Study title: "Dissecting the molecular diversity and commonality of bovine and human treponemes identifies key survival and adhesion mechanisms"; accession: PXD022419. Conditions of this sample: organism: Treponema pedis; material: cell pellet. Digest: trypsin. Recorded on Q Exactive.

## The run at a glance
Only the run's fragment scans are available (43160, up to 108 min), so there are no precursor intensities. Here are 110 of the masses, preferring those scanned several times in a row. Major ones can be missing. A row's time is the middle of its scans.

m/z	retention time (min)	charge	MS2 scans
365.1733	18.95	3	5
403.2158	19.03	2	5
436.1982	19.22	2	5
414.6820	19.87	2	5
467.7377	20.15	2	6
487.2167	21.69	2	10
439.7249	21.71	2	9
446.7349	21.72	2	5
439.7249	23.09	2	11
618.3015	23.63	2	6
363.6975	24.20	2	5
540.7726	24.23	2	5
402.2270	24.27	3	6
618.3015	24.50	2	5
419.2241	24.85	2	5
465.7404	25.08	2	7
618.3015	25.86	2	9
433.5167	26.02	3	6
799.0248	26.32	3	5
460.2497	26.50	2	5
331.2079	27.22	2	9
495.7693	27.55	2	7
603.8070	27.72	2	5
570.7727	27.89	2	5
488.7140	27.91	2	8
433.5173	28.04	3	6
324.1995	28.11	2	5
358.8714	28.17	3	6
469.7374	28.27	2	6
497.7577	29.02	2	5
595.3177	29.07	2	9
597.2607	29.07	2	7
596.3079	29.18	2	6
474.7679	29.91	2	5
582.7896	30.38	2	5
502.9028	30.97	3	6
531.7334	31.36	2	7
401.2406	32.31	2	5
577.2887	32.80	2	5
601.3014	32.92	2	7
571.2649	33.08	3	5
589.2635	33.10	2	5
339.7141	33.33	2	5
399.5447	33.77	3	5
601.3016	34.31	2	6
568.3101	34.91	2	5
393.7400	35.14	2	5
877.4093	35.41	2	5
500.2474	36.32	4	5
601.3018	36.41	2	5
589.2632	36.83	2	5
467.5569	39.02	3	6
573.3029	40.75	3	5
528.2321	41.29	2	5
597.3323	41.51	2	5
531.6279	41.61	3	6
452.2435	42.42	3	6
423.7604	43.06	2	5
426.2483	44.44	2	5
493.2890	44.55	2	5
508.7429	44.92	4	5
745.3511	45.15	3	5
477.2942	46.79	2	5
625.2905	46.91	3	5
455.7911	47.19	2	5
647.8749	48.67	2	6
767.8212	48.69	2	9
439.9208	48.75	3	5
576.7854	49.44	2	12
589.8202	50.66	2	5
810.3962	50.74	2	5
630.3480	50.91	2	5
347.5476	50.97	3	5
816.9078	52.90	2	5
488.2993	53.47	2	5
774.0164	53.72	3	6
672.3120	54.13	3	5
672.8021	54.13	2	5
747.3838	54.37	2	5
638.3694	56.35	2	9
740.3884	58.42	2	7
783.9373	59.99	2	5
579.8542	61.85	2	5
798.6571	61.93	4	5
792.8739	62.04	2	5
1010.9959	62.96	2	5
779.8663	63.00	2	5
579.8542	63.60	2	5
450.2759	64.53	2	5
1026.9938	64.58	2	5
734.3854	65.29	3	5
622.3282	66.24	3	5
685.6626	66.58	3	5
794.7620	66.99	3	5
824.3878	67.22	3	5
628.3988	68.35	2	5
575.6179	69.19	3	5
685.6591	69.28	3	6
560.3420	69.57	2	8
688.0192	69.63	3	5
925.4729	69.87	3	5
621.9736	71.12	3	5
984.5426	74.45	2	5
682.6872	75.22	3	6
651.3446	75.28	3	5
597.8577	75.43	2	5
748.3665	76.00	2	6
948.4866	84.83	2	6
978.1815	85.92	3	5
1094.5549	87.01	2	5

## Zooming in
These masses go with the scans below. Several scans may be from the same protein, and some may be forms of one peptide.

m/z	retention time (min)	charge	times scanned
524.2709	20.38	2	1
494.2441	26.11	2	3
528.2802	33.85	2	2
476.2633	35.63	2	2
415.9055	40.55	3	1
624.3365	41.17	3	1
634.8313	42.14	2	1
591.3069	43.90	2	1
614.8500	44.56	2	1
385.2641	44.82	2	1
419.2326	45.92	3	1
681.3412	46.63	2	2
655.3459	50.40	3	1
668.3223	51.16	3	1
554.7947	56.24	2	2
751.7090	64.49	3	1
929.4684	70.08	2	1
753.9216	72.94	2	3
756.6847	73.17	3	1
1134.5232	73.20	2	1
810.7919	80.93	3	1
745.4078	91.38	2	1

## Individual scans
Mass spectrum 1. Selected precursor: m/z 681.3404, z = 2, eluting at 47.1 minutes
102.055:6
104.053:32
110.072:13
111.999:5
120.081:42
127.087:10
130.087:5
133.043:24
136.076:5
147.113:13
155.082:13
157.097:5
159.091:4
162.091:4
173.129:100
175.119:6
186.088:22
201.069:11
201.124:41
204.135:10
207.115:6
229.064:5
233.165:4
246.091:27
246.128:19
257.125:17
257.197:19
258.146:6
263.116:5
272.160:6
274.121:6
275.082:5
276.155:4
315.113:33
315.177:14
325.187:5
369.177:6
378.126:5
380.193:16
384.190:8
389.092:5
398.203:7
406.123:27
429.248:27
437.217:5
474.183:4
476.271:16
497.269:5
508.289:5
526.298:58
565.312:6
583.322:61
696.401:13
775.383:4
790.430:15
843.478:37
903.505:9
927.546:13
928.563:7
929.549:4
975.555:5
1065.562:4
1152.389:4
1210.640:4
Shortlist: {"MNC[Carbamidomethyl]IFLGPPGAGK": "99%"}
From: Adenylate kinase (adk, S6A923, Treponema pedis)
Fragment ions: y1 = 147.11, y2 = 204.14, y5 = 429.25, y6 = 526.30, y7 = 583.32, y8 = 696.40, y9 = 843.48, b2 = 246.09, b3 = 406.12, y1-NH3 = 130.09, y3-NH3 = 258.15, b2-NH3 = 229.06, b3-NH3 = 389.09, a3 = 378.13, internal GP-CO = 127.09, internal GP = 155.08, internal GAG = 186.09, internal C[Carbamidomethyl]I-CO = 246.13, internal C[Carbamidomethyl]I = 274.12, internal NC[Carbamidomethyl] = 275.08, internal PPGAG = 380.19, immonium M = 104.05, immonium F = 120.08, immonium C(cam) = 133.04

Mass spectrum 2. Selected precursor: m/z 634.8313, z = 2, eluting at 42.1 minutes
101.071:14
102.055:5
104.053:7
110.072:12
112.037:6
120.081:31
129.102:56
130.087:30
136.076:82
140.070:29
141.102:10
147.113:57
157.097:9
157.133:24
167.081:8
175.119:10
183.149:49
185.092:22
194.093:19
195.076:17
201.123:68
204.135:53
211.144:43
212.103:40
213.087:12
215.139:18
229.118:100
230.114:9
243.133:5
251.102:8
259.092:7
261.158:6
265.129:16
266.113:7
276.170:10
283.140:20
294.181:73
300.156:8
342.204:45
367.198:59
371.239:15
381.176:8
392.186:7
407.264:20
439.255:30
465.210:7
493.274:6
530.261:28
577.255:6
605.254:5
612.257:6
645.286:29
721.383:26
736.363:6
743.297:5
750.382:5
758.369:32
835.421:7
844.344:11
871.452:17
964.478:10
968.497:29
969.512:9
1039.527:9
Shortlist: {"QTAPLIDYYGK": "99%"}
From: Adenylate kinase (adk, S6A923, Treponema pedis)
Fragment ions: y1 = 147.11, y2 = 204.14, y3 = 367.20, y4 = 530.26, y5 = 645.29, y6 = 758.37, y7 = 871.45, y8 = 968.50, y9 = 1039.53, b2 = 230.11, y1-H2O = 129.10, y1-NH3 = 130.09, b2-H2O = 212.10, b2-NH3 = 213.09, b3-H2O = 283.14, b4-NH3 = 381.18, b5-H2O = 493.27, b7-H2O = 721.38, a1 = 101.07, internal LID = 342.20, internal PLID = 439.26, immonium Y = 136.08

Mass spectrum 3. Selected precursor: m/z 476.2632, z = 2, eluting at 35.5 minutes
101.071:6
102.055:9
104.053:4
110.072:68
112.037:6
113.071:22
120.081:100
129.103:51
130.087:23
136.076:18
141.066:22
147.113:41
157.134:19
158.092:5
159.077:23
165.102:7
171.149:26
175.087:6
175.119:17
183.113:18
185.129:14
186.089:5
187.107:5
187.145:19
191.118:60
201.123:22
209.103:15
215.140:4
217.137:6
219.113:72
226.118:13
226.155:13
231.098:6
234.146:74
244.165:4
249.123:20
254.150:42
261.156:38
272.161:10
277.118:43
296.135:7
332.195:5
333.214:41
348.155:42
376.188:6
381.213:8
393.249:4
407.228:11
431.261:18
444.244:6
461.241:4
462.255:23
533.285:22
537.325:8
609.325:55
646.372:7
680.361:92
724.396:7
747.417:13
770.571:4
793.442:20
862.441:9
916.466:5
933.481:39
Shortlist: {"GTLAFEVSK": "99%"}
From: Adenylate kinase (adk, S6A923, Treponema pedis)
Fragment ions: y1 = 147.11, y2 = 234.15, y3 = 333.21, y4 = 462.26, y5 = 609.33, y6 = 680.36, y7 = 793.44, b2 = 159.08, b3 = 272.16, y1-H2O = 129.10, y1-NH3 = 130.09, y4-H2O = 444.24, b2-H2O = 141.07, b3-H2O = 254.15, a3 = 244.17, internal LA-CO = 157.13, internal LA = 185.13, internal VS = 187.11, internal TL-CO = 187.15, internal AF-CO = 191.12, internal TL = 215.14, internal AF = 219.11, internal FE-CO = 249.12, internal FE = 277.12, internal LAF = 332.20, internal AFE = 348.16, internal FEV = 376.19, internal LAFE = 461.24, immonium E = 102.06, immonium F = 120.08

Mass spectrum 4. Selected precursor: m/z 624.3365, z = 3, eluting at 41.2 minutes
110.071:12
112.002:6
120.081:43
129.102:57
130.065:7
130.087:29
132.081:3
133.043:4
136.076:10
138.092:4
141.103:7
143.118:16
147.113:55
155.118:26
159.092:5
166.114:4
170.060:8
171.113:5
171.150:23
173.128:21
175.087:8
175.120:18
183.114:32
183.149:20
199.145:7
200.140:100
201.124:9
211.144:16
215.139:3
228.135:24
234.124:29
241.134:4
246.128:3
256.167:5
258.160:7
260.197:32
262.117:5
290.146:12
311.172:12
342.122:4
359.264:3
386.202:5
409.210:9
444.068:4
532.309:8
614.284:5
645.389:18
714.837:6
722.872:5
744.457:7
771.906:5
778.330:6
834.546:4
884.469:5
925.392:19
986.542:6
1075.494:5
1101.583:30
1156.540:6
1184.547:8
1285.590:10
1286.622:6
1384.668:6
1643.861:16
Shortlist: {"NLTVNIDARPSSDEVLK": "90%"}
From: Adenylate kinase (adk, S6A923, Treponema pedis)
Fragment ions: y1 = 147.11, y2 = 260.20, y3 = 359.26, y10 = 1101.58, y14^2 = 771.91, y15 = 1643.86, b2 = 228.14, y1-H2O = 129.10, y1-NH3 = 130.09, b3-H2O = 311.17, a2 = 200.14

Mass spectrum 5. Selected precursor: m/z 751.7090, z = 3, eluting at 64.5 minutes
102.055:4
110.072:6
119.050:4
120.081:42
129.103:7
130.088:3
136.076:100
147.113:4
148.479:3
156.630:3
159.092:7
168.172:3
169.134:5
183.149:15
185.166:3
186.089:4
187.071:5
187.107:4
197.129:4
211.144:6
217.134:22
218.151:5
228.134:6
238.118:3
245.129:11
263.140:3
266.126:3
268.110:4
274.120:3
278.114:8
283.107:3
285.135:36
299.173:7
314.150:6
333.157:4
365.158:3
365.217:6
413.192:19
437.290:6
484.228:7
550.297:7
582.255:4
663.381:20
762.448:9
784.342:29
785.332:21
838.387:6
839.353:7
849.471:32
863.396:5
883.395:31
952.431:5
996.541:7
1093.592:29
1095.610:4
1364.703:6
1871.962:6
Shortlist: {"FHQAGENVYNPFSVINAFAK": "99%"}
From: ATPase AAA (TPE_2685, S5ZR49, Treponema pedis)
Fragment ions: y1 = 147.11, y2 = 218.15, y3 = 365.22, y5 = 550.30, y6 = 663.38, y7 = 762.45, y8 = 849.47, y9 = 996.54, y10 = 1093.59, b2 = 285.14, b3 = 413.19, b4 = 484.23, b7 = 784.34, b8 = 883.40, y1-H2O = 129.10, y1-NH3 = 130.09, internal NA = 186.09, internal GE = 187.07, internal SV = 187.11, internal PF-CO = 217.13, internal IN = 228.13, internal PF = 245.13, internal VY = 263.14, internal HQ = 266.13, internal YN = 278.11, internal NAF = 333.16, immonium E = 102.06, immonium H = 110.07, immonium F = 120.08, immonium Y = 136.08

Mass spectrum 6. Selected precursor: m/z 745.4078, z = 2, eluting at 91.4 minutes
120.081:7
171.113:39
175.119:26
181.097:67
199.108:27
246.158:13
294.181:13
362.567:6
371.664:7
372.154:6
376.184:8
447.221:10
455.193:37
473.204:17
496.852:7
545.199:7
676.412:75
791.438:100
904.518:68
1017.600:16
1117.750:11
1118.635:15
Shortlist: {"[Gln->pyro-Glu]-QYPTLIDFLAVAR": "99%"}
From: Band 7 domain-containing protein (TPE_2353, S5ZQA0, Treponema pedis)
Fragment ions: y1 = 175.12, y2 = 246.16, y6 = 676.41, y7 = 791.44, y8 = 904.52, y9 = 1017.60, y10 = 1118.64, b3 = 372.15, b4 = 473.20, b4-H2O = 455.19, internal AV = 171.11, internal PT-H2O = 181.10, internal PT = 199.11, internal IDF = 376.18, internal DFLA = 447.22, immonium F = 120.08

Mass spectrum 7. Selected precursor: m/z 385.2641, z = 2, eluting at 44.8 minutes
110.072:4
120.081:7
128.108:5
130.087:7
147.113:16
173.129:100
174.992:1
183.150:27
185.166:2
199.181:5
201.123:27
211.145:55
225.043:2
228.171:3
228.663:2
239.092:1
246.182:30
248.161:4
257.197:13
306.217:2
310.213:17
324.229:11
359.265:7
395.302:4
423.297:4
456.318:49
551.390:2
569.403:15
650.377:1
Shortlist: {"SLIPLVK": "90%", "SILPIVK": "5%"}
From: Band 7 domain-containing protein (TPE_2353, S5ZQA0, Treponema pedis)
Fragment ions (top candidate): y1 = 147.11, y2 = 246.18, y3 = 359.27, y4 = 456.32, y4^2 = 228.66, y5 = 569.40, b2 = 201.12, y1-NH3 = 130.09, y2-H2O = 228.17, a2 = 173.13, internal IP-CO = 183.15, internal IP = 211.15, internal PLV = 310.21, internal LIP = 324.23, internal IPLV = 423.30

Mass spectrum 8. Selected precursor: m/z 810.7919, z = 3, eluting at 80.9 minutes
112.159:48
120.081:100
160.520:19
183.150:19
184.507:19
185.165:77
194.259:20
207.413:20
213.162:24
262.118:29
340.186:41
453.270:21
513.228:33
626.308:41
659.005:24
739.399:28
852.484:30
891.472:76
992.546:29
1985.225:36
Shortlist: {"LVPTNAEILIFNLTPLEIEYK": "60%"}
From: Band 7 domain-containing protein (TPE_2353, S5ZQA0, Treponema pedis), if the peptide is right
Fragment ions: y7 = 891.47, y8 = 992.55, b2 = 213.16, a2 = 185.17, internal FN = 262.12, internal PLE = 340.19, internal PLEI = 453.27, internal PTNAE = 513.23, immonium F = 120.08

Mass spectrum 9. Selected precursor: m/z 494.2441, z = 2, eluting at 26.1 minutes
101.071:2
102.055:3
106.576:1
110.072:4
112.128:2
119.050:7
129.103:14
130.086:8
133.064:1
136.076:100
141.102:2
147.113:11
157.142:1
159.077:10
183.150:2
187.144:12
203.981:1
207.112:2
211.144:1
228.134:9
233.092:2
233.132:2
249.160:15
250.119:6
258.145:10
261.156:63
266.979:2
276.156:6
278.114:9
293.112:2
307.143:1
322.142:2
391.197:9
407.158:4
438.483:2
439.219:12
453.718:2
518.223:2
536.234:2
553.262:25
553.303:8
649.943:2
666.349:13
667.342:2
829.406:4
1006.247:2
Shortlist: {"SAYINYEK": "99%"}
From: Band 7 domain-containing protein (TPE_2353, S5ZQA0, Treponema pedis)
Fragment ions: y1 = 147.11, y2 = 276.16, y3 = 439.22, y4 = 553.26, y5 = 666.35, y6 = 829.41, b2 = 159.08, b3 = 322.14, y1-H2O = 129.10, y1-NH3 = 130.09, y2-H2O = 258.15, y4-NH3 = 536.23, internal IN = 228.13, internal NY-CO = 250.12, internal NY = 278.11, internal YE = 293.11, internal YIN = 391.20, internal NYE = 407.16, immonium E = 102.06, immonium Y = 136.08

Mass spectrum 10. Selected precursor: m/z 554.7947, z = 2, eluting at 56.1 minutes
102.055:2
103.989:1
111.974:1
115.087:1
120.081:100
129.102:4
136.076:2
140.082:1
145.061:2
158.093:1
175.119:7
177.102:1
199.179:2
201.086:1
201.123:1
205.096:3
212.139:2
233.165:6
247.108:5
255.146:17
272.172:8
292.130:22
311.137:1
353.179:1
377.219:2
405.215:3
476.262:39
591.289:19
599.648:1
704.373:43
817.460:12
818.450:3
Shortlist: {"SGFILDGFPR": "99%"}
From: Adenylate kinase (adk, S6A923, Treponema pedis)
Fragment ions: y1 = 175.12, y2 = 272.17, y4 = 476.26, y5 = 591.29, y6 = 704.37, y7 = 817.46, b2 = 145.06, b3 = 292.13, b4 = 405.22, y1-NH3 = 158.09, y2-NH3 = 255.15, a4 = 377.22, internal GF-CO = 177.10, internal GF = 205.10, immonium F = 120.08

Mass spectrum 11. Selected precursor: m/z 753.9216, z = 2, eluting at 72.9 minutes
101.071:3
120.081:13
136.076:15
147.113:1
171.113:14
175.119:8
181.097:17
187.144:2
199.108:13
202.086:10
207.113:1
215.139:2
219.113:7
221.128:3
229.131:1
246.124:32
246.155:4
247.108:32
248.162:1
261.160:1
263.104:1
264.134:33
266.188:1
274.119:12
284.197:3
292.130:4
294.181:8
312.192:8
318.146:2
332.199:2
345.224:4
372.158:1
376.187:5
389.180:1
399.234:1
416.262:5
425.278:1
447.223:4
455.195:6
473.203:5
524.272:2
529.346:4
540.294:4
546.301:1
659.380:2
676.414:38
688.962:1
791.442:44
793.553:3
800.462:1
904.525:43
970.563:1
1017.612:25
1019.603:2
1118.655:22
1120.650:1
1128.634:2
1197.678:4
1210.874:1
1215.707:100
Compared with scan 6, this peptide measures about 17.03 Da heavier. The peaks in common include that scan's y1, y2, y6, y7, y8, y9 and y10. Shifted by that mass: scan 6's b3 to 389.18.
Shortlist: {"QYPTLIDFLAVAR": "99%"}
From: Band 7 domain-containing protein (TPE_2353, S5ZQA0, Treponema pedis)
Fragment ions: y1 = 175.12, y2 = 246.16, y3 = 345.22, y4 = 416.26, y5 = 529.35, y6 = 676.41, y7 = 791.44, y8 = 904.53, y9 = 1017.61, y10 = 1118.66, y11 = 1215.71, b2 = 292.13, b3 = 389.18, y2-NH3 = 229.13, y4-NH3 = 399.23, y6-NH3 = 659.38, b2-H2O = 274.12, b3-NH3 = 372.16, b4-NH3 = 473.20, a1 = 101.07, a2 = 264.13, internal AV = 171.11, internal PT-H2O = 181.10, internal TL-CO = 187.14, internal PT = 199.11, internal TL = 215.14, internal FL = 261.16, internal DF = 263.10, internal LAV = 284.20, internal PTL-H2O = 294.18, internal PTL = 312.19, internal FLA = 332.20, internal IDF = 376.19, internal PTLI = 425.28, internal DFLA = 447.22, immonium F = 120.08, immonium Y = 136.08

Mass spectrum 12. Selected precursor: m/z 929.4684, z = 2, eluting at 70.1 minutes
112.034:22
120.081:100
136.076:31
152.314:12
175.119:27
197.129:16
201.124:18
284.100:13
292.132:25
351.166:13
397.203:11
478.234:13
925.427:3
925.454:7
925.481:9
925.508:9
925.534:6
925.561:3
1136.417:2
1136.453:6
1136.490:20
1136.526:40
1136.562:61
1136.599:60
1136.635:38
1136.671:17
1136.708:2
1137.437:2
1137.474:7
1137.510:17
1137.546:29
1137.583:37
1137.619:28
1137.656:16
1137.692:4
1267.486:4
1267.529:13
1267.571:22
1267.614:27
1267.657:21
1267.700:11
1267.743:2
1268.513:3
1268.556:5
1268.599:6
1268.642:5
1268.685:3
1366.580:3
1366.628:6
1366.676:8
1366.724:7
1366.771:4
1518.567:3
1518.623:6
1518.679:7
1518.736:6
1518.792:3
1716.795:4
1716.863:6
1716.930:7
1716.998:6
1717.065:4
Shortlist: {"LSSGFVMPDLSLYAAMR": "90%"}
From: Band 7 domain-containing protein (TPE_2353, S5ZQA0, Treponema pedis)
Fragment ions: y1 = 175.12, y10 = 1136.56, y11 = 1267.61, y12 = 1366.68, b2 = 201.12, immonium F = 120.08, immonium Y = 136.08

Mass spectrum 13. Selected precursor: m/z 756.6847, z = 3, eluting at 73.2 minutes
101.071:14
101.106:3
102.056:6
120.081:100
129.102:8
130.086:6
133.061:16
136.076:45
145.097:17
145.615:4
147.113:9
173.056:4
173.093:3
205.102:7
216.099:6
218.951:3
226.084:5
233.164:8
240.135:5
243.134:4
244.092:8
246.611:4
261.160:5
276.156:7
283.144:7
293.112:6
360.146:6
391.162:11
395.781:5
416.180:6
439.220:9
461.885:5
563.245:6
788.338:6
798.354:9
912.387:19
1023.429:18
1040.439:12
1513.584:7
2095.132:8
Shortlist: {"TANEFIEYFIQNTEEYEK": "99%"}
From: Band 7 domain-containing protein (TPE_2353, S5ZQA0, Treponema pedis)
Fragment ions: y1 = 147.11, y2 = 276.16, y3 = 439.22, y6 = 798.35, b2 = 173.09, b4 = 416.18, b5 = 563.25, y1-H2O = 129.10, y1-NH3 = 130.09, y8-NH3 = 1023.43, a2 = 145.10, internal NT = 216.10, internal NE-H2O = 226.08, internal FI-CO = 233.16, internal IE = 243.13, internal NE = 244.09, internal FI = 261.16, internal EY = 293.11, internal NEF = 391.16, immonium Q = 101.07, immonium K = 101.11, immonium E = 102.06, immonium F = 120.08, immonium Y = 136.08

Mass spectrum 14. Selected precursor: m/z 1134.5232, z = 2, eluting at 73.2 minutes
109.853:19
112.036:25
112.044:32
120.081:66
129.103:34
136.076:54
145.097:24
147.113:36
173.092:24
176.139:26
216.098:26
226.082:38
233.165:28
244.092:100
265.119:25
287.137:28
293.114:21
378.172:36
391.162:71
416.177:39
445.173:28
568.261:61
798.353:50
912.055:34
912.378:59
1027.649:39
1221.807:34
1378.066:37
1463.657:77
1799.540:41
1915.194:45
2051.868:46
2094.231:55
The same neutral mass as scan 13, in a different charge state and at about the same time. Recurring here: that scan's b2, b4, y1 and y6.
Shortlist: {"TANEFIEYFIQNTEEYEK": "90%"}
From: Band 7 domain-containing protein (TPE_2353, S5ZQA0, Treponema pedis)
Fragment ions: y1 = 147.11, y4 = 568.26, y6 = 798.35, y7 = 912.38, y11 = 1463.66, b2 = 173.09, b3 = 287.14, b4 = 416.18, y1-H2O = 129.10, a2 = 145.10, internal NEF = 391.16, immonium F = 120.08, immonium Y = 136.08

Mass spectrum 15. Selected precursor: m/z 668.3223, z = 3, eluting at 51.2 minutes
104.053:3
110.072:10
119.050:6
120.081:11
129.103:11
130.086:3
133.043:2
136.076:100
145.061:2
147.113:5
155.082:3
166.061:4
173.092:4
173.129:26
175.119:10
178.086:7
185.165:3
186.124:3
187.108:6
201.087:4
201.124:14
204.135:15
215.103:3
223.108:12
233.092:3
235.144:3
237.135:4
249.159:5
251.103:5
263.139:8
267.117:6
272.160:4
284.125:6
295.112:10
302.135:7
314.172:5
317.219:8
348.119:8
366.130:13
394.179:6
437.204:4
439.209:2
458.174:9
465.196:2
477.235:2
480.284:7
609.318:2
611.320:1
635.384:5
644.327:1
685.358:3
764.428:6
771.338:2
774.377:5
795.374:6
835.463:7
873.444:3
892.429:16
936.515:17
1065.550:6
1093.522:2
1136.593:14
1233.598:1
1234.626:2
Shortlist: {"SGGYYNKPIMPGEFTWR": "90%"}
From: Band 7 domain-containing protein (TPE_2353, S5ZQA0, Treponema pedis)
Fragment ions: y1 = 175.12, y4 = 609.32, y6 = 795.37, y7 = 892.43, y10 = 1233.60, b2 = 145.06, b10-H2O = 1093.52, internal PGE = 284.13, immonium M = 104.05, immonium F = 120.08, immonium Y = 136.08
Probably co-isolated: SLAETAEFTVLR (2+, m/z 668.86): b2 = 201.12, b3 = 272.16, y5 = 635.38, y6 = 764.43, y7 = 835.46, y8 = 936.52, y9 = 1065.55, y10 = 1136.59

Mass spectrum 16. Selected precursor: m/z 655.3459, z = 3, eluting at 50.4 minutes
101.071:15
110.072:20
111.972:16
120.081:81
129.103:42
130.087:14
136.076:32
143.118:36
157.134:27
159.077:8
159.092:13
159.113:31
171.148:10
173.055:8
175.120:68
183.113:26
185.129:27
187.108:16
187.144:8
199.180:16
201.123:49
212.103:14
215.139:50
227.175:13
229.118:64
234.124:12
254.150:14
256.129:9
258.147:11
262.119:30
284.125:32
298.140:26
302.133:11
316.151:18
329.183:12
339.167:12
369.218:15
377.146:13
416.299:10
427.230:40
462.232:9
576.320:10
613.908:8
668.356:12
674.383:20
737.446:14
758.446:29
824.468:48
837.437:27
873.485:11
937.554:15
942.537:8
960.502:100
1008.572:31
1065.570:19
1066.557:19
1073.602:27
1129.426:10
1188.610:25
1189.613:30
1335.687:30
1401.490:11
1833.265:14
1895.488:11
Shortlist: {"IDSVVNFDISDNEVIKR isolated at M+1": "99%"}
From: Adenylate kinase (adk, S6A923, Treponema pedis)
Fragment ions: y1 = 175.12, y3 = 416.30, y6 = 758.45, y7 = 873.49, y8 = 960.50, y9 = 1073.60, y10 = 1188.61, y11 = 1335.69, y11^2 = 668.36, b2 = 229.12, b3 = 316.15, b3-H2O = 298.14, a2 = 201.12, internal DSV-H2O = 284.13, internal DSV = 302.13, internal NFD = 377.15, immonium F = 120.08, y10+i = 1189.61

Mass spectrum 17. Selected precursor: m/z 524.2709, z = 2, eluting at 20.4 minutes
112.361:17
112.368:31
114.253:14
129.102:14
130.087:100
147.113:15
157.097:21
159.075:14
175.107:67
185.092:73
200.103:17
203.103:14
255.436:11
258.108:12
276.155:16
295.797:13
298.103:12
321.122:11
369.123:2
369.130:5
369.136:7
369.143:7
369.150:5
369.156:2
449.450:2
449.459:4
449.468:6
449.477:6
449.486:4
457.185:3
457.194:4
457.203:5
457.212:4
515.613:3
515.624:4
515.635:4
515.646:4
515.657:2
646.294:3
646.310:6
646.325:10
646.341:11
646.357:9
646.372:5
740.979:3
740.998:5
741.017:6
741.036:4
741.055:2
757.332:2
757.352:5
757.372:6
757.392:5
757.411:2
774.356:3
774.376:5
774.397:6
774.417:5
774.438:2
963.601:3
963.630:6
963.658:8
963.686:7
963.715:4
Shortlist: {"TTAQADALEK": "99%"}
From: Adenylate kinase (adk, S6A923, Treponema pedis)
Fragment ions: y1 = 147.11, y2 = 276.16, y6 = 646.34, y7 = 774.40, b2 = 203.10, y1-H2O = 129.10, y1-NH3 = 130.09, y7-NH3 = 757.37, b2-H2O = 185.09, a2 = 175.11, internal AQ = 200.10, internal ADA = 258.11

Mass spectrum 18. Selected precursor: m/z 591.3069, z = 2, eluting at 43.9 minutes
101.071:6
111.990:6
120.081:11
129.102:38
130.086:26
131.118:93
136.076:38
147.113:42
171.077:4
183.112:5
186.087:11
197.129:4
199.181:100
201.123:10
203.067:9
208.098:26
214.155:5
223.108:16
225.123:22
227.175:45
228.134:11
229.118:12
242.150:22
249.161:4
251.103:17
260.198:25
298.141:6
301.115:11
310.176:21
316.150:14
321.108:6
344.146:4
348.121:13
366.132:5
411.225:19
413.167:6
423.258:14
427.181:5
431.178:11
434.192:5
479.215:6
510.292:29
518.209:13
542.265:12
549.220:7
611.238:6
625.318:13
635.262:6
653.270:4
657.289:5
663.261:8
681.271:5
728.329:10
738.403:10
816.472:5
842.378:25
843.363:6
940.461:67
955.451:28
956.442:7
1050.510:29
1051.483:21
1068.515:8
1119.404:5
Shortlist: {"LQSDLDSYLK": "99%"}
From: Band 7 domain-containing protein (TPE_2353, S5ZQA0, Treponema pedis)
Fragment ions: y1 = 147.11, y2 = 260.20, y3 = 423.26, y4 = 510.29, y5 = 625.32, y6 = 738.40, y8 = 940.46, y9 = 1068.52, b2 = 242.15, y1-H2O = 129.10, y1-NH3 = 130.09, y9-H2O = 1050.51, b2-NH3 = 225.12, b4-NH3 = 427.18, a2 = 214.16, internal SDL-H2O = 298.14, internal SDL = 316.15, internal DLD = 344.15, internal DSY-H2O = 348.12, internal DSY = 366.13, internal SDLD = 431.18, internal LDSY = 479.22, immonium Q = 101.07, immonium Y = 136.08

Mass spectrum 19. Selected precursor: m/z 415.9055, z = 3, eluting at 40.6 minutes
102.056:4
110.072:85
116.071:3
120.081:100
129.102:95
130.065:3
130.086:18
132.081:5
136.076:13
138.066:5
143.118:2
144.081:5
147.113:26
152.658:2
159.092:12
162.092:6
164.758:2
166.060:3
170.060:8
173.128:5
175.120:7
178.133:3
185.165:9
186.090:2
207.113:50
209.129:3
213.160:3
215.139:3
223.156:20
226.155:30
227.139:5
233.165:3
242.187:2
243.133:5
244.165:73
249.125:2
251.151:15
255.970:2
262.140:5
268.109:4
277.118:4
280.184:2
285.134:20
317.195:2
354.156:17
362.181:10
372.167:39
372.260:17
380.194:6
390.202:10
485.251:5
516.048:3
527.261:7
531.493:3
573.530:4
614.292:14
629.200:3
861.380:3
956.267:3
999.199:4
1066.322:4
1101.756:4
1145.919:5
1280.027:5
Shortlist: {"SFHIEFIKPK": "95%"}
From: Adenylate kinase (adk, S6A923, Treponema pedis)
Fragment ions: y1 = 147.11, y2 = 244.17, y3 = 372.26, b3 = 372.17, b4 = 485.25, b5 = 614.29, y1-H2O = 129.10, y1-NH3 = 130.09, y2-H2O = 226.16, y2-NH3 = 227.14, b3-H2O = 354.16, a2 = 207.11, internal IE-CO = 215.14, internal HI-CO = 223.16, internal IK = 242.19, internal IE = 243.13, internal EF-CO = 249.13, internal HI = 251.15, internal EF = 277.12, internal FH = 285.13, internal HIE-H2O = 362.18, internal HIE = 380.19, internal IEF = 390.20, internal FHIE = 527.26, immonium E = 102.06, immonium H = 110.07, immonium F = 120.08

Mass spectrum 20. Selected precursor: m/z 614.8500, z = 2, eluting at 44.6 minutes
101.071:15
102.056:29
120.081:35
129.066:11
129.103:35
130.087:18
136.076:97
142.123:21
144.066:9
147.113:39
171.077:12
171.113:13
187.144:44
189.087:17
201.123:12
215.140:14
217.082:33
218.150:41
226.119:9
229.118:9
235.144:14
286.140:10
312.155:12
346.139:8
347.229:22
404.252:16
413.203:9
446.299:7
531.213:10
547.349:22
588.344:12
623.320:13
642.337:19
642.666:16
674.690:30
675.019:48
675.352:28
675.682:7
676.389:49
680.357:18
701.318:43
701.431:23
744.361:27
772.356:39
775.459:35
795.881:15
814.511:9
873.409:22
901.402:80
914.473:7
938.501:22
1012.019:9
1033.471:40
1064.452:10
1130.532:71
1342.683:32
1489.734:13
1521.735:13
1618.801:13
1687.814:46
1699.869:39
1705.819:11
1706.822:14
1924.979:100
Shortlist: {"LGDEIIVNTVR": "90%"}
From: Band 7 domain-containing protein (TPE_2353, S5ZQA0, Treponema pedis)
Fragment ions: y5 = 588.34, y6 = 701.43, y7 = 814.51, b2 = 171.11, b3 = 286.14, immonium E = 102.06
Probably co-isolated: ITDTPPQSGHRPSADVLFESVAK (4+, m/z 613.82): y1 = 147.11, b2 = 215.14, y2 = 218.15, y4 = 404.25, y6 = 680.36, y16 = 1699.87, y18 = 1924.98

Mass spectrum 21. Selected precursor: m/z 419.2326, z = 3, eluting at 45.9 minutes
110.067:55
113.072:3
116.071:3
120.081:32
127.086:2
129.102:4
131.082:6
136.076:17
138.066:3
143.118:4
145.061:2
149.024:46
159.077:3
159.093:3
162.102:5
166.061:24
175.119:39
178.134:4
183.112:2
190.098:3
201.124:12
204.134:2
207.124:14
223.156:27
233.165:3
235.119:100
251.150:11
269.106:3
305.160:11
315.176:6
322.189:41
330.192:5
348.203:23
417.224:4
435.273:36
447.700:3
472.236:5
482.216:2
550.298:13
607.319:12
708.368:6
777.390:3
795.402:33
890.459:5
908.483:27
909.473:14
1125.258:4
Shortlist: {"IPHISTGDLFR": "85%", "IPHISTGDIFR": "10%"}
From: Adenylate kinase (adk, S6A923, Treponema pedis)
Fragment ions (top candidate): y1 = 175.12, y2 = 322.19, y3 = 435.27, y4 = 550.30, y5 = 607.32, y6 = 708.37, y7 = 795.40, y8 = 908.48, b3 = 348.20, y2-NH3 = 305.16, y7-H2O = 777.39, b3-H2O = 330.19, internal TG-CO = 131.08, internal TG = 159.08, internal IS-H2O = 183.11, internal IS = 201.12, internal PH-CO = 207.12, internal HI-CO = 223.16, internal PH = 235.12, internal HI = 251.15, immonium F = 120.08

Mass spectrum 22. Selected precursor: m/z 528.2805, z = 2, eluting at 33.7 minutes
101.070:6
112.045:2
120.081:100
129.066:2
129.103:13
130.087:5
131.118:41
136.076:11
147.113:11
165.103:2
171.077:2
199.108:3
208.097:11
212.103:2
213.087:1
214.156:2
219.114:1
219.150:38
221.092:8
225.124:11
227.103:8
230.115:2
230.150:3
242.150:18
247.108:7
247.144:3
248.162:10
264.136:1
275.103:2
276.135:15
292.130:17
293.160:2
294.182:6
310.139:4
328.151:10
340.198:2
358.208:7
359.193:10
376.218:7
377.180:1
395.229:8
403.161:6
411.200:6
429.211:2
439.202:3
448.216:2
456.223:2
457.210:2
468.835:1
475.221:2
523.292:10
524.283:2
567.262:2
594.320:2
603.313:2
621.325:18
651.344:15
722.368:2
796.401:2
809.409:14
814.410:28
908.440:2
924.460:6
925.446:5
Shortlist: {"LQYGAFQTK": "99%"}
From: Band 7 domain-containing protein (TPE_2353, S5ZQA0, Treponema pedis)
Fragment ions: y1 = 147.11, y2 = 248.16, y3 = 376.22, y4 = 523.29, y5 = 594.32, y6 = 651.34, y7 = 814.41, b2 = 242.15, y1-H2O = 129.10, y1-NH3 = 130.09, y2-H2O = 230.15, y3-H2O = 358.21, y3-NH3 = 359.19, y7-H2O = 796.40, y8-H2O = 924.46, y8-NH3 = 925.45, b2-NH3 = 225.12, a2 = 214.16, internal GA = 129.07, internal QT-H2O = 212.10, internal AF = 219.11, internal YG = 221.09, internal QT = 230.12, internal QY-CO = 264.14, internal FQ = 276.14, internal QY = 292.13, internal FQT = 377.18, internal AFQT = 448.22, immonium Q = 101.07, immonium F = 120.08, immonium Y = 136.08

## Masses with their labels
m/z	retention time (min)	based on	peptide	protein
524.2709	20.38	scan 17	TTAQADALEK	adk
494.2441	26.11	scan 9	SAYINYEK	Band 7 domain-containing protein (S5ZQA0)
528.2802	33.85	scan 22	LQYGAFQTK	Band 7 domain-containing protein (S5ZQA0)
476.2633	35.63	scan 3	GTLAFEVSK	adk
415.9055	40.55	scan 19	SFHIEFIKPK	adk
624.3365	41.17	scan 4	NLTVNIDARPSSDEVLK	adk
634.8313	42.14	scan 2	QTAPLIDYYGK	adk
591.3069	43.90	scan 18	LQSDLDSYLK	Band 7 domain-containing protein (S5ZQA0)
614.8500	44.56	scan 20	LGDEIIVNTVR	Band 7 domain-containing protein (S5ZQA0)
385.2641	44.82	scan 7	SLIPLVK	Band 7 domain-containing protein (S5ZQA0)
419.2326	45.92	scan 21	IPHISTGDLFR	adk
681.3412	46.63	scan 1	MNC[Carbamidomethyl]IFLGPPGAGK	adk
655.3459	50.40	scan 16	IDSVVNFDISDNEVIKR isolated at M+1	adk
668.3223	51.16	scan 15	SGGYYNKPIMPGEFTWR	Band 7 domain-containing protein (S5ZQA0)
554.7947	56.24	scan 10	SGFILDGFPR	adk
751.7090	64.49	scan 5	FHQAGENVYNPFSVINAFAK	ATPase AAA (S5ZR49)
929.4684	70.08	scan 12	LSSGFVMPDLSLYAAMR	Band 7 domain-containing protein (S5ZQA0)
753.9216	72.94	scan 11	QYPTLIDFLAVAR	Band 7 domain-containing protein (S5ZQA0)
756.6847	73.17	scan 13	TANEFIEYFIQNTEEYEK	Band 7 domain-containing protein (S5ZQA0)
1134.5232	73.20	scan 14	TANEFIEYFIQNTEEYEK	Band 7 domain-containing protein (S5ZQA0)
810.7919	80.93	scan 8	LVPTNAEILIFNLTPLEIEYK (uncertain)	Band 7 domain-containing protein (S5ZQA0), if the peptide is right
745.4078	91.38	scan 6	[Gln->pyro-Glu]-QYPTLIDFLAVAR	Band 7 domain-containing protein (S5ZQA0)

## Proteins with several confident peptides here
- Scans 1, 2, 3, 4, 10, 16, 17, 19 and 21: 9 peptides of Adenylate kinase (adk, S6A923, Treponema pedis). These scans cover residues 1-22, 26-36, 79-98, 102-118, 131-140, 173-183 and 185-201 of its 209 residues.
- Scans 6, 7, 9, 11, 12, 13, 14, 15, 18, 20 and 22: 9 peptides of Band 7 domain-containing protein (TPE_2353, S5ZQA0, Treponema pedis). These scans cover residues 44-60, 121-127, 133-142, 152-169, 172-180, 189-224 and 260-272 of its 295 residues. Scan 8 may belong here too.